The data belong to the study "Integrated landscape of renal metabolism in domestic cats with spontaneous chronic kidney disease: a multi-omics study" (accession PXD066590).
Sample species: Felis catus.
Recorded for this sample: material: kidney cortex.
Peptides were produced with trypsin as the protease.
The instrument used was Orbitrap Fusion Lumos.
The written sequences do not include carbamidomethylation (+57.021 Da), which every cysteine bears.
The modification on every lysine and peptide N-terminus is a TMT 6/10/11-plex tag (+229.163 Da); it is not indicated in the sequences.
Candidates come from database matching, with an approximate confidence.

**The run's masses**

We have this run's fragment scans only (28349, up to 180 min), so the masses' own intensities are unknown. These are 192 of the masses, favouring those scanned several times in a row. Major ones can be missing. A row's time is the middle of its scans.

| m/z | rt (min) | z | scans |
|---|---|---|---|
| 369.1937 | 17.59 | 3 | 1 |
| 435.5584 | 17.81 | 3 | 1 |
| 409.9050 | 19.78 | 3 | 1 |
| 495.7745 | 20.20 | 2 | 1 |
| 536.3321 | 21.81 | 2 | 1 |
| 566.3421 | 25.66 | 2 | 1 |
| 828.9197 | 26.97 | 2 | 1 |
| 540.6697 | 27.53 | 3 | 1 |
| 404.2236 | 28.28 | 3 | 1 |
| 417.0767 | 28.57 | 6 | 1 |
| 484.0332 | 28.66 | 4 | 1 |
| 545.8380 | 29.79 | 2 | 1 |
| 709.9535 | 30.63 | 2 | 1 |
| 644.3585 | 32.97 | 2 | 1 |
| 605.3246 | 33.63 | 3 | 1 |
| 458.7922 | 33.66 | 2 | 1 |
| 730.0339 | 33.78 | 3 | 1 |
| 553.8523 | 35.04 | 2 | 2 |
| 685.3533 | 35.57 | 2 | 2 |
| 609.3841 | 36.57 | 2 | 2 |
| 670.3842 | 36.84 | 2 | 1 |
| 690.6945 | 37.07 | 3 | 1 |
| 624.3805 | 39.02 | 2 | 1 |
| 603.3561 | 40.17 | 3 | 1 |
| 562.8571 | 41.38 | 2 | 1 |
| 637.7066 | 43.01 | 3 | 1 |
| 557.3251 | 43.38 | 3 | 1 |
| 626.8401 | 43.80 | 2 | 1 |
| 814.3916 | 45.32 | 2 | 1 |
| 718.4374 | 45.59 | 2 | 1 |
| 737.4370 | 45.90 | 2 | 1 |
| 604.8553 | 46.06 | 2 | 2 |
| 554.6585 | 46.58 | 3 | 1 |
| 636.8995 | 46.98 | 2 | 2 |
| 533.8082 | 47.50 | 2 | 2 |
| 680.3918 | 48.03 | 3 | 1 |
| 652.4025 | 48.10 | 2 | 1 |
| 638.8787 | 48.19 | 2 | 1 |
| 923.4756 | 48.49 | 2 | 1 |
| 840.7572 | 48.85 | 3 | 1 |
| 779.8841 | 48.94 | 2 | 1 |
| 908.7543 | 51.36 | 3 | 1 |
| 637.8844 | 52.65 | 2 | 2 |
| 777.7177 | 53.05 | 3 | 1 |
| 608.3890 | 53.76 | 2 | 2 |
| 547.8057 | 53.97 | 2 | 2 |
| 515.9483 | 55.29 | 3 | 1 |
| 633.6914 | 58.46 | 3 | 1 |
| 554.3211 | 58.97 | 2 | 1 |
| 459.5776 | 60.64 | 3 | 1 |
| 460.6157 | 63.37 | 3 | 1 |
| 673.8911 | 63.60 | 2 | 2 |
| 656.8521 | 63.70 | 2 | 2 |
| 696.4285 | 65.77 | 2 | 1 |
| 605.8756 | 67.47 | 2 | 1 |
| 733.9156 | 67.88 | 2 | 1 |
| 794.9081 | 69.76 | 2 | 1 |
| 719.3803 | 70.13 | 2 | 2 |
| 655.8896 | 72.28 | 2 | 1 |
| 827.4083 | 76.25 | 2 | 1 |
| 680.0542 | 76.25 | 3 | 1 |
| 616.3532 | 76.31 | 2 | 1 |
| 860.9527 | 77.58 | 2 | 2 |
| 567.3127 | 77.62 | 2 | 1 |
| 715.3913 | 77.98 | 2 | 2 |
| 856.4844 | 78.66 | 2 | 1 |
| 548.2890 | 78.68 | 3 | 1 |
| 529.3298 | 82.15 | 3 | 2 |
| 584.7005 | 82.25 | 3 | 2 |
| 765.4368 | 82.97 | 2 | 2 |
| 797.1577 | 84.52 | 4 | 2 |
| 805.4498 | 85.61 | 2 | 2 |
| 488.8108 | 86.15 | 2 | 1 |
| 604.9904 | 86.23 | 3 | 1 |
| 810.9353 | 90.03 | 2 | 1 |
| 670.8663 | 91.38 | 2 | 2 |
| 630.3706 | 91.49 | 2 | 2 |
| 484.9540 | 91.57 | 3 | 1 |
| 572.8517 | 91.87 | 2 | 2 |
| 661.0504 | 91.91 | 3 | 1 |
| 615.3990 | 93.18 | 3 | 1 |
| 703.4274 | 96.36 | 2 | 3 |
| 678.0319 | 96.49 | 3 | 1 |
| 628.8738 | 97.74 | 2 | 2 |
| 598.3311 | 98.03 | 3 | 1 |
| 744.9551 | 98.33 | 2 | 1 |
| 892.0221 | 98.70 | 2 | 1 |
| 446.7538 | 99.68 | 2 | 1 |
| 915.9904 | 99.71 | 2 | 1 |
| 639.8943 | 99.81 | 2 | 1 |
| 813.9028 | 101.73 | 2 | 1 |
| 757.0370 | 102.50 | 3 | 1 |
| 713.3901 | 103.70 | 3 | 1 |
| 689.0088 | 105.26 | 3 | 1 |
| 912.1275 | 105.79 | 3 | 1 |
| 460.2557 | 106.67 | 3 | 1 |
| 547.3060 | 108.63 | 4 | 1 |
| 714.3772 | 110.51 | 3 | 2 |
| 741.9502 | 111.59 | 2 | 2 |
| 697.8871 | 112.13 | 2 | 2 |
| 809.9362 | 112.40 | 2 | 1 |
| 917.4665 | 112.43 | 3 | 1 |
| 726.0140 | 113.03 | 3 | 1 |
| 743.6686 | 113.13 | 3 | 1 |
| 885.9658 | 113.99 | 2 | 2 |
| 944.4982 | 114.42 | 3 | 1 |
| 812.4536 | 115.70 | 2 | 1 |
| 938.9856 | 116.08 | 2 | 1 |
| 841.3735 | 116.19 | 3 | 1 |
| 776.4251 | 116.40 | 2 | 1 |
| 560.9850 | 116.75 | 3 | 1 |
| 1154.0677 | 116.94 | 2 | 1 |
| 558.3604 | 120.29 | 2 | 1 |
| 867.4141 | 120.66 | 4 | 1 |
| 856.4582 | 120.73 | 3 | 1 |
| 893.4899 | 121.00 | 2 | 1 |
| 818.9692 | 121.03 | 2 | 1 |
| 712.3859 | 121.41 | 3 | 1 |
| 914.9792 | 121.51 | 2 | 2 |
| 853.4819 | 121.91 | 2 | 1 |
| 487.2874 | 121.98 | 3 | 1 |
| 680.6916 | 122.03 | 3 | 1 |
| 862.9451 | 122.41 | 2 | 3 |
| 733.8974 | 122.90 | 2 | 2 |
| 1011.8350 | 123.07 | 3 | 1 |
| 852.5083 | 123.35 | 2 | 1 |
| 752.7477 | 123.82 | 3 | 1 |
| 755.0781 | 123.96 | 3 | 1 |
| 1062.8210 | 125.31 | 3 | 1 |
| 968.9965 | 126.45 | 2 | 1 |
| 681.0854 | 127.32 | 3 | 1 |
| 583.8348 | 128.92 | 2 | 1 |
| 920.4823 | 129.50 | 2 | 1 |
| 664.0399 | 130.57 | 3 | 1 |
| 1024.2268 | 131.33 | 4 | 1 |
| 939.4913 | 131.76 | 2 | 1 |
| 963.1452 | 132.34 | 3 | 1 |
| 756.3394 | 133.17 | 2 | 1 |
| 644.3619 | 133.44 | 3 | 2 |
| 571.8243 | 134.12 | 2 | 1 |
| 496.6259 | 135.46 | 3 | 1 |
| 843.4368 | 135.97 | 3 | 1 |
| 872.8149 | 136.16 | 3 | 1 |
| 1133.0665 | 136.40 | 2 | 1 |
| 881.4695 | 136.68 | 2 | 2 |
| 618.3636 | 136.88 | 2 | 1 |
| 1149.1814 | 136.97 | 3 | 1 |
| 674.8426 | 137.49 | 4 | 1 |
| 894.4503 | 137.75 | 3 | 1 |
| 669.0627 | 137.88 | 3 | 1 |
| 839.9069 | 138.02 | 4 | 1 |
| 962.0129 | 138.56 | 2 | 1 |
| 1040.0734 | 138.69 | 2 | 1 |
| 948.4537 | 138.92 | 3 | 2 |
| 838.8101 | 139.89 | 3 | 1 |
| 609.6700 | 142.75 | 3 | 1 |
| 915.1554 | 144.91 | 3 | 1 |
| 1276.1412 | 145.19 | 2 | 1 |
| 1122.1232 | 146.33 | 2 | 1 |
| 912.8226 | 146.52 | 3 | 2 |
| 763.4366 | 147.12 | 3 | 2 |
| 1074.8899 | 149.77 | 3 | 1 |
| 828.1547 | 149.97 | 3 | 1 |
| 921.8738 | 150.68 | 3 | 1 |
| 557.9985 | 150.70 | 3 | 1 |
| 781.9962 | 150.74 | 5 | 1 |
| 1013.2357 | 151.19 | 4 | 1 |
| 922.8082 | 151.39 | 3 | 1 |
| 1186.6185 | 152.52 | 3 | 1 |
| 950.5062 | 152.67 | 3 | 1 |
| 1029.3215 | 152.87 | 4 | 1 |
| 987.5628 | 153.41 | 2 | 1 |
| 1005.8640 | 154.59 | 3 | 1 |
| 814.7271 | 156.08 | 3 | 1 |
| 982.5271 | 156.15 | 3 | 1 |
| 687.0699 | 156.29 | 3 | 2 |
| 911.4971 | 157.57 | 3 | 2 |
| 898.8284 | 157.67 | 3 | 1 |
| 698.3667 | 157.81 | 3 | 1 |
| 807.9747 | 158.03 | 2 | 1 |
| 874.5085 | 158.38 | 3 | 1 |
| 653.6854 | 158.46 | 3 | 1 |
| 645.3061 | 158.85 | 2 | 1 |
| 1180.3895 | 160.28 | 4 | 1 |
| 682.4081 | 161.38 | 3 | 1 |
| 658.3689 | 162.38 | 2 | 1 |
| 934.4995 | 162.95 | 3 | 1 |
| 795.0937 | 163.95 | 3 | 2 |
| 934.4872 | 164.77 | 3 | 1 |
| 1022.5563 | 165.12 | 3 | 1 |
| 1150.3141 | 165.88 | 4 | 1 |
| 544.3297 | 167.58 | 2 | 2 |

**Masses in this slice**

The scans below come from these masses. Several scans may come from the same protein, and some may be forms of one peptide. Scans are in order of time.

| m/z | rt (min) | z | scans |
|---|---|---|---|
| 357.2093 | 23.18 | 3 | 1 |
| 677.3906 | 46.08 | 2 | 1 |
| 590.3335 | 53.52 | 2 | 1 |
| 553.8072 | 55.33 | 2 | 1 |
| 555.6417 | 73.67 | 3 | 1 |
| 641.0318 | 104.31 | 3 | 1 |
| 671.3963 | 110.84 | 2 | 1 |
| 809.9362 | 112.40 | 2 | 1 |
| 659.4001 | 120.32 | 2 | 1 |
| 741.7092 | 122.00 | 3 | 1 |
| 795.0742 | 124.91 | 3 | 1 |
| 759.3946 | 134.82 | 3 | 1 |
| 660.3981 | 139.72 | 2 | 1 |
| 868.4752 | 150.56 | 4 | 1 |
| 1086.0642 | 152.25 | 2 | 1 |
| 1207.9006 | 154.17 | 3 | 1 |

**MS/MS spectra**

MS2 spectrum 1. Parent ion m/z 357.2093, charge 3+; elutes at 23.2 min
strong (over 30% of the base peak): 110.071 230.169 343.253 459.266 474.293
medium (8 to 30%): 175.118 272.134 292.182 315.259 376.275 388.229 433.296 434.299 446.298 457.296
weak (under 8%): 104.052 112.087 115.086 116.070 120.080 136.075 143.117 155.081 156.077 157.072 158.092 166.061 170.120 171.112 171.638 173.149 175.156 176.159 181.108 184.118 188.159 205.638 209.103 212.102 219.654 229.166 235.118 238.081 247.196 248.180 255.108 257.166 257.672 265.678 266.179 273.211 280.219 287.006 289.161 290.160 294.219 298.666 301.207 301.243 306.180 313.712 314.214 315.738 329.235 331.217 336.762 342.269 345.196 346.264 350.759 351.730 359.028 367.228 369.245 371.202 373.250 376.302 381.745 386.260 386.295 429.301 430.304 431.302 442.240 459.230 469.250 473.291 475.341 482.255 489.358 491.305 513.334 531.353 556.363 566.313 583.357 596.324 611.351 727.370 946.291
Candidate sequences:
#1 IMHAVNR (very strong, 99%)
From: Dipeptidyl peptidase 4 (DPP4, Q9N2I7)
Peak annotations: 110.071 (H immonium) | 343.253 (b1) | 230.169 (tag ion) | 474.293 (b2) | 459.266 (y4) | 315.259 (a1) | 175.118 (y1) | 388.229 (y3) | 272.134 (y2-NH3) | 446.298 (a2) | 289.161 (y2) | 306.180 (b3^2+) | 104.052 (M immonium) | 596.324 (y5) | 158.092 (y1-NH3) | 143.117 (AV-CO internal) | 209.103 (HA internal) | 371.202 (y3-NH3) | 298.666 (y5^2+) | 171.112 (AV internal) | 442.240 (y4-NH3) | 583.357 (a3) | 611.351 (b3) | 112.087 (R-NH3 immonium) | 727.370 (y6) | 181.108 (HA-CO internal)

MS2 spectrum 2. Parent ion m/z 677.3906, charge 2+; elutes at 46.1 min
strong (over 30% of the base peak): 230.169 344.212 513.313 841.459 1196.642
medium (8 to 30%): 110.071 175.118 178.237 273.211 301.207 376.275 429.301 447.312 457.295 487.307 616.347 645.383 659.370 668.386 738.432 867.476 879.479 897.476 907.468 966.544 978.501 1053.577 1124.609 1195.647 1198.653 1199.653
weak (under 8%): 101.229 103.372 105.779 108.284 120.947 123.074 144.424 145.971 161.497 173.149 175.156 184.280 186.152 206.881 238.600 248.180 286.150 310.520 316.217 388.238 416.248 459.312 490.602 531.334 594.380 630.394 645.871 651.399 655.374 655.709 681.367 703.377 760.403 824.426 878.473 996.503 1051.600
Candidate sequences:
#1 ASVESGFAK (very strong, 99%)
From: Ferroptosis suppressor protein 1 (AIFM2, A0ABI7YUP2)
Peak annotations: 230.169 (tag ion) | 376.275 (y1) | 1053.577 (y8) | 429.301 (y2-H2O) | 447.312 (y2) | 738.432 (y5) | 273.211 (a1) | 668.386 (p-H2O^2+) | 616.347 (b4) | 966.544 (y7) | 301.207 (b1) | 907.468 (b7) | 487.307 (b3) | 879.479 (a7) | 867.476 (y6) | 978.501 (b8) | 760.403 (b6) | 651.399 (y4) | 388.238 (b2) | 594.380 (y3) | 459.312 (a3) | 703.377 (b5)

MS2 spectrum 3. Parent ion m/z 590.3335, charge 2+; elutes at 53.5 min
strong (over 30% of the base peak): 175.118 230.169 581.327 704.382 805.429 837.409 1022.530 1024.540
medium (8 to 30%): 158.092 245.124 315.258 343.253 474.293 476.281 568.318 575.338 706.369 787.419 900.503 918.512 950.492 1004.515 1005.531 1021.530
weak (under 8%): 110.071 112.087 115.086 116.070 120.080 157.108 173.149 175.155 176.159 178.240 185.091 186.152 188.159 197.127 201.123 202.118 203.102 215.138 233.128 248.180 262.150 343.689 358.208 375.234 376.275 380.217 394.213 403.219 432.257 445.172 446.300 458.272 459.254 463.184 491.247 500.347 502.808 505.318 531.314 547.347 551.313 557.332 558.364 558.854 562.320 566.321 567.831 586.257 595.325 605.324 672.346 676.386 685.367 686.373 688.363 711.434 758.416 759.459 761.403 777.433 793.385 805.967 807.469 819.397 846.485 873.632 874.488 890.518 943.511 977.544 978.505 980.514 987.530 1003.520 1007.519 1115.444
Candidate sequences:
#1 IMTETLSR (very strong, 99%)
From: Aminotransferase class I/classII large domain-containing protein (AADAT, A0ABI7WUM6)
Peak annotations: 837.409 (y7) | 230.169 (tag ion) | 805.429 (b5) | 704.382 (b4) | 175.118 (y1) | 581.327 (p-H2O^2+) | 343.253 (b1) | 476.281 (y4) | 918.512 (b6) | 787.419 (b5-H2O) | 315.258 (a1) | 245.124 (y2-NH3) | 474.293 (b2) | 575.338 (b3) | 706.369 (y6) | 158.092 (y1-NH3) | 900.503 (b6-H2O) | 676.386 (a4) | 890.518 (a6) | 777.433 (a5) | 605.324 (y5) | 112.087 (R-NH3 immonium) | 262.150 (y2) | 358.208 (y3-NH3) | 557.332 (b3-H2O) | 375.234 (y3) | 987.530 (b7-H2O) | 446.300 (a2) | 819.397 (y7-H2O) | 201.123 (LS internal) | 157.108 (y1-H2O) | 547.347 (a3) | 458.272 (y4-H2O) | 688.363 (y6-H2O) | 215.138 (TL internal) | 463.184 (MTET internal) | 459.254 (y4-NH3) | 686.373 (b4-H2O) | 197.127 (TL-H2O internal)

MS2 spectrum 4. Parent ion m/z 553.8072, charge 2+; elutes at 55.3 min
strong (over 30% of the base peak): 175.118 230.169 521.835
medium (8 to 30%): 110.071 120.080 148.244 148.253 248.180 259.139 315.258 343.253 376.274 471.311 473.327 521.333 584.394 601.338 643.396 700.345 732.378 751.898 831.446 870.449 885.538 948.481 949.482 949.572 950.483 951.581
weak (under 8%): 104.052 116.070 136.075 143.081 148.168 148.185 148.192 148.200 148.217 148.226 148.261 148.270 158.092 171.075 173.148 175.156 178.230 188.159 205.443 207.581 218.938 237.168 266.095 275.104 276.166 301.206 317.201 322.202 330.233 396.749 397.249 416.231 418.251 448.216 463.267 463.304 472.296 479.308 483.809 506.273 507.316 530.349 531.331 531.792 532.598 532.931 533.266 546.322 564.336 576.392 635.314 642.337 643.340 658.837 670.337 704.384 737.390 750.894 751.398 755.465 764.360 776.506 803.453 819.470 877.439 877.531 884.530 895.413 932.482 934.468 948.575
Candidate sequences:
#1 LEEMVTR (very strong, 99%)
From: UEV domain-containing protein (TSG101, A0ABI7YGP3)
Peak annotations: 230.169 (tag ion) | 175.118 (y1) | 732.378 (b4) | 601.338 (b3) | 831.446 (b5) | 315.258 (a1) | 343.253 (b1) | 259.139 (y2-NH3) | 506.273 (y4) | 158.092 (y1-NH3) | 635.314 (y5) | 764.360 (y6) | 276.166 (y2) | 104.052 (M immonium) | 472.296 (b2) | 803.453 (a5) | 704.384 (a4)

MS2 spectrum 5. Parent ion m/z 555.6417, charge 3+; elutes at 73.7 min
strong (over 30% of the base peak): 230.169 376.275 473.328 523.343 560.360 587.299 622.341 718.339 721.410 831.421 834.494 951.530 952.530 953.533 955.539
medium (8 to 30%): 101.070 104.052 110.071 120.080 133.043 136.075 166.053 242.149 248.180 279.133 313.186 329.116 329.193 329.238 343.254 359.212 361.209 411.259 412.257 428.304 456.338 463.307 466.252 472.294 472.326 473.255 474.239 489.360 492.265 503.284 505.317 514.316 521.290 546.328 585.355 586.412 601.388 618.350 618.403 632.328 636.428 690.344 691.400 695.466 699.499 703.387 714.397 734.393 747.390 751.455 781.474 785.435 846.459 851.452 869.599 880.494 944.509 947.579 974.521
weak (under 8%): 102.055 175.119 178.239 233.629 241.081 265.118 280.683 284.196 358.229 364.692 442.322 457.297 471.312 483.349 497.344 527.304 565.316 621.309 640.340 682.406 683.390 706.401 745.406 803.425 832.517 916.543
Candidate sequences:
#1 M[+15.9949]LQEVQMPSK (strong, 90%)
From: Dipeptidyl peptidase 4 (DPP4, Q9N2I7)
Peak annotations: 230.169 (tag ion) | 376.275 (y1) | 560.360 (y3) | 747.390 (b4) | 463.307 (y2) | 104.052 (M immonium) | 974.521 (b6) | 846.459 (b5) | 101.070 (Q immonium) | 691.400 (y4) | 618.350 (b3) | 102.055 (E immonium) | 683.390 (b4-CH4SO) | 280.683 (y3^2+)

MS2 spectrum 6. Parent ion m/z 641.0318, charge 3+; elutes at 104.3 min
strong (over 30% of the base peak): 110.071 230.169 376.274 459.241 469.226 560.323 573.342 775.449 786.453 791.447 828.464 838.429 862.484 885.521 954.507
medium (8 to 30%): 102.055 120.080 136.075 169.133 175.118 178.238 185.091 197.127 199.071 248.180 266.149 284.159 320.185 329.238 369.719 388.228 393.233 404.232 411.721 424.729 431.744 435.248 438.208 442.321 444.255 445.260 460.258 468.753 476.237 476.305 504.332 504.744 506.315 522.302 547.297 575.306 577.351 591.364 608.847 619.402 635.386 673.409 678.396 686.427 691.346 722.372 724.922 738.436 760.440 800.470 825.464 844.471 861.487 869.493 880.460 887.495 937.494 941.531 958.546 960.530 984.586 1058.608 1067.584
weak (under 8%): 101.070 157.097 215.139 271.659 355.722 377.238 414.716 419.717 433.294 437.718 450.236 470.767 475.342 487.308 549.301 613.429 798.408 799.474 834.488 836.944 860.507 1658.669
Candidate sequences:
#1 VLGTADVVVPGHGAPFR (strong, 90%)
From: Metallo-beta-lactamase domain-containing protein 1 (MBLAC1, A0ABI7W6U2)
Peak annotations: 791.447 (b15-H2O^2+) | 838.429 (y8) | 786.453 (b6) | 230.169 (tag ion) | 110.071 (H immonium) | 885.521 (b7) | 175.118 (y1) | 984.586 (b8) | 120.080 (F immonium) | 547.297 (y5) | 937.494 (y9) | 442.321 (b2) | 329.238 (b1) | 419.717 (y8^2+)
Likely also present: YLLGDAPVSPSSQK (3+), giving 376.274 (y1) | 504.332 (y2) | 506.315 (b2) | 591.364 (y3) | 619.402 (b3) | 678.396 (y4) | 775.449 (y5) | 862.484 (b6) | 1058.608 (b8)

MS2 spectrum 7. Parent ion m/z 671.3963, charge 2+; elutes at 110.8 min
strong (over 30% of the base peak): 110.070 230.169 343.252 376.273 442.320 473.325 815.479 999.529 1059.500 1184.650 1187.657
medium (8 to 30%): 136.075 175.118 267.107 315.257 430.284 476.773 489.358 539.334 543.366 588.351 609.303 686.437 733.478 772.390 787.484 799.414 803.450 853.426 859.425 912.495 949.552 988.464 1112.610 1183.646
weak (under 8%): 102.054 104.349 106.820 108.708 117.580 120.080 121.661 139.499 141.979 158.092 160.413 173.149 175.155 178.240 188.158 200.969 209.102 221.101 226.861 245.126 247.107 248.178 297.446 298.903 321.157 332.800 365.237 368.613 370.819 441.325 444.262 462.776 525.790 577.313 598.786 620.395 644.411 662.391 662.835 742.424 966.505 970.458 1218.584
Candidate sequences:
#1 ISLEMYK (strong, 95%)
From: Sushi domain-containing protein (A0ABI7W889)
Peak annotations: 230.169 (tag ion) | 376.273 (y1) | 343.252 (b1) | 999.529 (y6) | 315.257 (a1) | 430.284 (b2) | 539.334 (y2) | 799.414 (y4) | 803.450 (b5) | 136.075 (Y immonium) | 912.495 (y5) | 543.366 (b3) | 966.505 (b6) | 662.391 (p-H2O^2+) | 102.054 (E immonium)

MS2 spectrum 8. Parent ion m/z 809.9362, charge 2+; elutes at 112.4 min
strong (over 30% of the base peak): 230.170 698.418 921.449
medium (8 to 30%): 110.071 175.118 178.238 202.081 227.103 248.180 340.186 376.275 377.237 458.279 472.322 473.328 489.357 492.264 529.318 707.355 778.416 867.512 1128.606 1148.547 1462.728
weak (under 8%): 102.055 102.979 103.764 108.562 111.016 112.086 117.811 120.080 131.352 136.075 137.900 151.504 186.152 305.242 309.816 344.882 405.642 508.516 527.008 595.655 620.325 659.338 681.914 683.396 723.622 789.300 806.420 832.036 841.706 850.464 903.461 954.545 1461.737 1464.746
Candidate sequences:
#1 FDQSVDPEIIAR (very strong, 99%)
From: AAA+ ATPase domain-containing protein (YME1L1, A0ABI7YY45)
Peak annotations: 698.418 (y6) | 230.170 (tag ion) | 921.449 (b6) | 492.264 (b2) | 175.118 (y1) | 340.186 (PEI internal) | 707.355 (b4) | 472.322 (y4) | 377.237 (b1) | 120.080 (F immonium) | 806.420 (b5) | 620.325 (b3) | 112.086 (R-NH3 immonium) | 102.055 (E immonium)

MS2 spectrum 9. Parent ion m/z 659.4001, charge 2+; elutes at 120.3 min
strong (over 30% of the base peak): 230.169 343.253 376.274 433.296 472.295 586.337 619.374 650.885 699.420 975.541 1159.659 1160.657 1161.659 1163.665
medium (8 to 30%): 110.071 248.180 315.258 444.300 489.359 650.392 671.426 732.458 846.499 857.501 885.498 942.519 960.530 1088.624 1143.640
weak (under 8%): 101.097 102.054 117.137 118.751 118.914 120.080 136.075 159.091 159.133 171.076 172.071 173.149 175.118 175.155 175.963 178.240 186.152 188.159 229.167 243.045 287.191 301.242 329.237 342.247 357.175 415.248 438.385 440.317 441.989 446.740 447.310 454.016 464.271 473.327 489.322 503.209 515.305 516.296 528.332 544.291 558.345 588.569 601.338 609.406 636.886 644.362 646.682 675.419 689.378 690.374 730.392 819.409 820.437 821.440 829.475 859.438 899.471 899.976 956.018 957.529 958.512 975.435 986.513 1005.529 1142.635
Candidate sequences:
#1 LENLWGK (very strong, 99%)
From: Galectin (LGALS3, A0ABI7Z349)
Peak annotations: 230.169 (tag ion) | 619.374 (y3) | 433.296 (y2) | 699.420 (b4) | 586.337 (b3) | 650.885 (p-NH3^2+) | 376.274 (y1) | 343.253 (b1) | 975.541 (y6) | 472.295 (b2) | 846.499 (y5) | 671.426 (a4) | 885.498 (b5) | 315.258 (a1) | 732.458 (y4) | 857.501 (a5) | 942.519 (b6) | 650.392 (p-H2O^2+) | 444.300 (a2) | 558.345 (a3) | 159.091 (W immonium) | 829.475 (y5-NH3) | 957.529 (y6-H2O) | 102.054 (E immonium) | 958.512 (y6-NH3) | 357.175 (ENL internal)

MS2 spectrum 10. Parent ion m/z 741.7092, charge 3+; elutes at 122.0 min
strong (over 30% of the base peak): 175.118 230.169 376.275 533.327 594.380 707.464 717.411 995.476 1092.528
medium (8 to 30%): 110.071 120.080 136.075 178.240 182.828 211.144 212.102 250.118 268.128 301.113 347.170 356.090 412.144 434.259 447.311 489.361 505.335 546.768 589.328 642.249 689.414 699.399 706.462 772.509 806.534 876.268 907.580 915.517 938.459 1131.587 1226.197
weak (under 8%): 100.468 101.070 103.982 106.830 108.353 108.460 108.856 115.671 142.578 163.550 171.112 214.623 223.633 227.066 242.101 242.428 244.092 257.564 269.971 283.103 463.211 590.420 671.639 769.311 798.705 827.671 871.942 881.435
Candidate sequences:
#1 GFVPSPTSEPGGYESLVDR (very strong, 99%)
From: Valine--tRNA ligase (VARS1, A0ABI7Y7N7)
Peak annotations: 1092.528 (y10) | 533.327 (b3) | 717.411 (b5) | 230.169 (tag ion) | 995.476 (y9) | 175.118 (y1) | 434.259 (b2) | 546.768 (y10^2+) | 699.399 (b5-H2O) | 505.335 (a3) | 689.414 (a5) | 915.517 (b7) | 938.459 (y8) | 589.328 (y5) | 136.075 (Y immonium) | 212.102 (PGG internal) | 1131.587 (b9) | 120.080 (F immonium) | 881.435 (y7)

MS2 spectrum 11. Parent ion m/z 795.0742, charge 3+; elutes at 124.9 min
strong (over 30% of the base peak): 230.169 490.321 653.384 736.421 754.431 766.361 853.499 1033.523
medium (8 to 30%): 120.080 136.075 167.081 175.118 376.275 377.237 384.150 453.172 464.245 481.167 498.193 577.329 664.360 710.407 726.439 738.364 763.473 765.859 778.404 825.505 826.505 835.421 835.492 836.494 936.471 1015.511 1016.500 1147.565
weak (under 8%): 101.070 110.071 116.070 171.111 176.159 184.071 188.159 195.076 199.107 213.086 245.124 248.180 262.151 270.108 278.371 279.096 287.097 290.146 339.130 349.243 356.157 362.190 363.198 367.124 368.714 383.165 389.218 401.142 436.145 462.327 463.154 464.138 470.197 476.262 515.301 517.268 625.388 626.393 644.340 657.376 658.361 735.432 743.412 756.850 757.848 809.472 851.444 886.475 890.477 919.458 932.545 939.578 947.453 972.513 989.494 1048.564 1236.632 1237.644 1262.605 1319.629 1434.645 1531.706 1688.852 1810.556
Candidate sequences:
#1 FLYTVPNGN[+0.9840]NPTGNSLTTSR (moderate, 75%)
#2 FLYTVPN[+0.9840]GNNPTGNSLTTSR (very weak, 20%)
From: Aminotransferase class I/classII large domain-containing protein (AADAT, A0ABI7WUM6)
Peak annotations (first sequence): 754.431 (b4) | 1033.523 (y10) | 736.421 (b4-H2O) | 653.384 (b3) | 853.499 (b5) | 490.321 (b2) | 230.169 (tag ion) | 377.237 (b1) | 835.421 (y8) | 936.471 (y9) | 384.150 (PNGN[+0.9840] internal) | 836.494 (b5-H2O 13C) | 498.193 (PNGN[+0.9840]N internal) | 835.492 (b5-H2O) | 765.859 (y15^2+) | 464.245 (y4) | 826.505 (a5 13C) | 825.505 (a5) | 1016.500 (y10-NH3) | 664.360 (y6) | 120.080 (F immonium) | 175.118 (y1) | 1015.511 (y10-H2O) | 726.439 (a4) | 1147.565 (y11) | 136.075 (Y immonium) | 778.404 (y7) | 577.329 (y5) | 363.198 (y3) | 625.388 (a3) | 349.243 (a1) | 462.327 (a2) | 517.268 (y10^2+) | 756.850 (y15-H2O^2+) | 262.151 (y2) | 1237.644 (b9 13C) | 947.453 (y18^2+) | 287.097 (NGN[+0.9840] internal) | 245.124 (y2-NH3) | 401.142 (NGN[+0.9840]N internal) | 171.111 (PT-CO internal) | 199.107 (PT internal) | 1236.632 (b9) | 932.545 (b6-H2O)

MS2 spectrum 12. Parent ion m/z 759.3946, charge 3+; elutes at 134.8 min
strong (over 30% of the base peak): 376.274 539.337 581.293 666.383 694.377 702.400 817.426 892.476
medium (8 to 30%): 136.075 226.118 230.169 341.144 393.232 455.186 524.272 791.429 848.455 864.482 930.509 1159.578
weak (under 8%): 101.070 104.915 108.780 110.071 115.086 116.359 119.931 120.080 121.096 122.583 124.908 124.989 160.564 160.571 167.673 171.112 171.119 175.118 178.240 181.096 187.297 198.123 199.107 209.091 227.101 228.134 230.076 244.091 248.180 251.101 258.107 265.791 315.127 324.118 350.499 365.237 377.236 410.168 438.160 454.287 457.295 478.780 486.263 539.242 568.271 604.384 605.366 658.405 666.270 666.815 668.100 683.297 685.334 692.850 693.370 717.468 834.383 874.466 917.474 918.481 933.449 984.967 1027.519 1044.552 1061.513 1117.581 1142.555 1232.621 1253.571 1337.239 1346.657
Candidate sequences:
#1 YMGLPTPQDNLDYYK (very strong, 99%)
From: Dipeptidyl peptidase 4 (DPP4, Q9N2I7)
Peak annotations: 694.377 (b4) | 892.476 (b6) | 817.426 (y4) | 581.293 (b3) | 702.400 (y3) | 539.337 (y2) | 376.274 (y1) | 666.383 (a4) | 230.169 (tag ion) | 341.144 (PQD internal) | 226.118 (PQ internal) | 864.482 (a6) | 393.232 (b1) | 455.186 (PQDN internal) | 930.509 (y5) | 524.272 (b2) | 1159.578 (y7) | 791.429 (b5) | 136.075 (Y immonium) | 874.466 (b6-H2O) | 568.271 (PQDNL internal) | 181.096 (PT-H2O internal) | 1044.552 (y6) | 683.297 (PQDNLD internal) | 199.107 (PT internal) | 1027.519 (y6-NH3) | 365.237 (a1) | 198.123 (PQ-CO internal) | 171.112 (GL internal) | 692.850 (y9^2+) | 230.076 (DN internal) | 228.134 (NL internal) | 539.242 (PTPQD internal) | 1232.621 (b9) | 1142.555 (y7-NH3) | 1117.581 (b8) | 1346.657 (b10) | 244.091 (QD internal) | 101.070 (Q immonium)

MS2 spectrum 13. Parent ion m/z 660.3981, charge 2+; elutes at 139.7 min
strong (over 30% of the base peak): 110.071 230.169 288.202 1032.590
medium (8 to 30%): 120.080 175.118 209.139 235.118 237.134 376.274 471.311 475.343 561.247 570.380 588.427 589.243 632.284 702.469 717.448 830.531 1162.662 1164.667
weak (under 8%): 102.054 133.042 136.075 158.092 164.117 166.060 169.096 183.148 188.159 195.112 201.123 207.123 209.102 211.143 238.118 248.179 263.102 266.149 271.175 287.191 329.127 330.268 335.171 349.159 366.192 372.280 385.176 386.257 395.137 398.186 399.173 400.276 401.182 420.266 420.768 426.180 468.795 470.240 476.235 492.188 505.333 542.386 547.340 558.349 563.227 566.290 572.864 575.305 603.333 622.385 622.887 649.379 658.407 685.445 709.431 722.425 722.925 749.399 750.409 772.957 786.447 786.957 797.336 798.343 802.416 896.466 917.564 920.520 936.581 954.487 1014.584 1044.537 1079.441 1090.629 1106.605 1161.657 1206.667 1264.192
Candidate sequences:
#1 GLAVFISDIR (very strong, 99%)
From: AP-2 complex subunit alpha (AP2A2, A0ABI7W592)
Peak annotations: 288.202 (y2) | 230.169 (tag ion) | 1032.590 (b8) | 717.448 (b5) | 570.380 (b4) | 471.311 (b3) | 175.118 (y1) | 120.080 (F immonium) | 830.531 (b6) | 400.276 (b2) | 750.409 (y6) | 287.191 (b1) | 542.386 (a4) | 271.175 (y2-NH3) | 1014.584 (b8-H2O) | 372.280 (a2) | 158.092 (y1-NH3) | 917.564 (b7) | 920.520 (y8)

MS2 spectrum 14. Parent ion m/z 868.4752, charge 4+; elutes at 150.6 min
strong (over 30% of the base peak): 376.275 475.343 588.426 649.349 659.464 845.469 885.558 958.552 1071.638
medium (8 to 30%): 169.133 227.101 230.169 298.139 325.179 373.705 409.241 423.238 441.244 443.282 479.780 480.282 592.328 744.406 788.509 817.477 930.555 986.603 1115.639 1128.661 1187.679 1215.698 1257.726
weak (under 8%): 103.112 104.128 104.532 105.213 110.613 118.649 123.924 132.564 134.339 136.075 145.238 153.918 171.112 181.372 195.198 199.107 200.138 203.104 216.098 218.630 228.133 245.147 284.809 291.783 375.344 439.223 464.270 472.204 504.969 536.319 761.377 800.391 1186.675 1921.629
Candidate sequences:
#1 SFQGPVLIGSSQGGVNIEDVAAETPEAIVK (very strong, 99%)
From: Succinate--CoA ligase [ADP-forming] subunit beta, mitochondrial (SUCLA2, A0ABI7ZC75)
Peak annotations: 885.558 (y6) | 845.469 (b6) | 958.552 (b7) | 475.343 (y2) | 376.275 (y1) | 649.349 (b4) | 1071.638 (b8) | 588.426 (y3) | 659.464 (y4) | 986.603 (y7) | 592.328 (b3) | 817.477 (a6) | 298.139 (PEA internal) | 230.169 (tag ion) | 1257.726 (y10) | 1115.639 (y8) | 443.282 (y6^2+) | 788.509 (y5) | 227.101 (PE internal) | 930.555 (a7) | 1128.661 (b9) | 1215.698 (b10) | 199.107 (TP internal) | 1186.675 (y9) | 472.204 (NIED internal) | 228.133 (NI internal) | 464.270 (b2) | 200.138 (NI-CO internal) | 216.098 (SQ internal) | 171.112 (IG internal)

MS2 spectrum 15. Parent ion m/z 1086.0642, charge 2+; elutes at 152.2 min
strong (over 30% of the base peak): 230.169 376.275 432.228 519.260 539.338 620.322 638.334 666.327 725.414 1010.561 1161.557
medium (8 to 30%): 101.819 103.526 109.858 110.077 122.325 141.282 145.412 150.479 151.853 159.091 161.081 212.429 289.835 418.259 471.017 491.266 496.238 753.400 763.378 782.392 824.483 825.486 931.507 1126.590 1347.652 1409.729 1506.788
Candidate sequences:
#1 SDSFPPVSDWVWYK (very strong, 99%)
From: Ig-like domain-containing protein (A0ABI8AF47)
Peak annotations: 519.260 (b3) | 432.228 (b2) | 666.327 (b4) | 725.414 (y3) | 638.334 (a4) | 230.169 (tag ion) | 539.338 (y2) | 376.275 (y1) | 1161.557 (b9) | 1010.561 (y5) | 753.400 (y10^2+) | 763.378 (b5) | 491.266 (a3) | 159.091 (W immonium) | 825.486 (y4 13C) | 496.238 (PPVSD internal) | 824.483 (y4)

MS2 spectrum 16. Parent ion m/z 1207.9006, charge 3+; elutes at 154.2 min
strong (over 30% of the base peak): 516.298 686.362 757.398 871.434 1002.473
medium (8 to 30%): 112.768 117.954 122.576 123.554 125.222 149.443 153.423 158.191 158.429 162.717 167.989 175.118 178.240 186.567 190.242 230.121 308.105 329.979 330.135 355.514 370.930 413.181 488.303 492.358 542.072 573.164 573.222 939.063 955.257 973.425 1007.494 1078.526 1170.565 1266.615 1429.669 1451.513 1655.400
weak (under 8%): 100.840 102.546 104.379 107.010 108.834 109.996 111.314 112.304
Candidate sequences:
#1 QGTPEEMPATDGTLQCFVYSTASYAPEWVR via the M+1 peak (strong, 90%)
From: Gamma-glutamylaminecyclotransferase (GGACT, A0ABI7WN98)
Peak annotations: 1002.473 (b7) | 871.434 (b6) | 757.398 (y6) | 516.298 (b3) | 686.362 (y5) | 1266.615 (y11) | 1429.669 (y12) | 1078.526 (y9) | 1170.565 (b9) | 1007.494 (y8) | 488.303 (a3) | 413.181 (PEW internal) | 308.105 (CF internal) | 175.118 (y1)

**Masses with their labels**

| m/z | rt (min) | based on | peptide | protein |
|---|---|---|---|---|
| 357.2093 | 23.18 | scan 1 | IMHAVNR | DPP4 |
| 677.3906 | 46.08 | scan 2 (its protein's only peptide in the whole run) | ASVESGFAK | AIFM2 (rests on one peptide) |
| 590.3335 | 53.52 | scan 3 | IMTETLSR | AADAT |
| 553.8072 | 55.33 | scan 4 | LEEMVTR | TSG101 |
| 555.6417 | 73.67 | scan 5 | M[+15.9949]LQEVQMPSK | DPP4 |
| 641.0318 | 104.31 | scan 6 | VLGTADVVVPGHGAPFR | MBLAC1 |
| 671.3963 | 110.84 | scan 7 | ISLEMYK | Sushi domain-containing protein (A0ABI7W889) |
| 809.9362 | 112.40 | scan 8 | FDQSVDPEIIAR | YME1L1 |
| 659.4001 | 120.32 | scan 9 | LENLWGK | LGALS3 |
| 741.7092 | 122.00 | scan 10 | GFVPSPTSEPGGYESLVDR | VARS1 |
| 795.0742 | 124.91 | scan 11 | FLYTVPNGN[+0.9840]NPTGNSLTTSR (site uncertain) | AADAT |
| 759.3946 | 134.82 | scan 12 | YMGLPTPQDNLDYYK | DPP4 |
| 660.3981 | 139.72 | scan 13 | GLAVFISDIR | AP2A2 |
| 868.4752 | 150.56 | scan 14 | SFQGPVLIGSSQGGVNIEDVAAETPEAIVK | SUCLA2 |
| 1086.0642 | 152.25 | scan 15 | SDSFPPVSDWVWYK | Ig-like domain-containing protein (A0ABI8AF47) |
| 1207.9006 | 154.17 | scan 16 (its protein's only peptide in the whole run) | QGTPEEMPATDGTLQCFVYSTASYAPEWVR via the M+1 peak | GGACT (rests on one peptide) |

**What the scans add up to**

- Scans 1, 5 and 12: 3 peptides of Dipeptidyl peptidase 4 (DPP4, Q9N2I7). These scans cover residues 502-511, 589-595 and 669-683 of its 765 residues.
- Scans 3 and 11: 2 peptides of Aminotransferase class I/classII large domain-containing protein (AADAT, A0ABI7WUM6). These scans cover residues 21-28 and 193-212 of its 425 residues.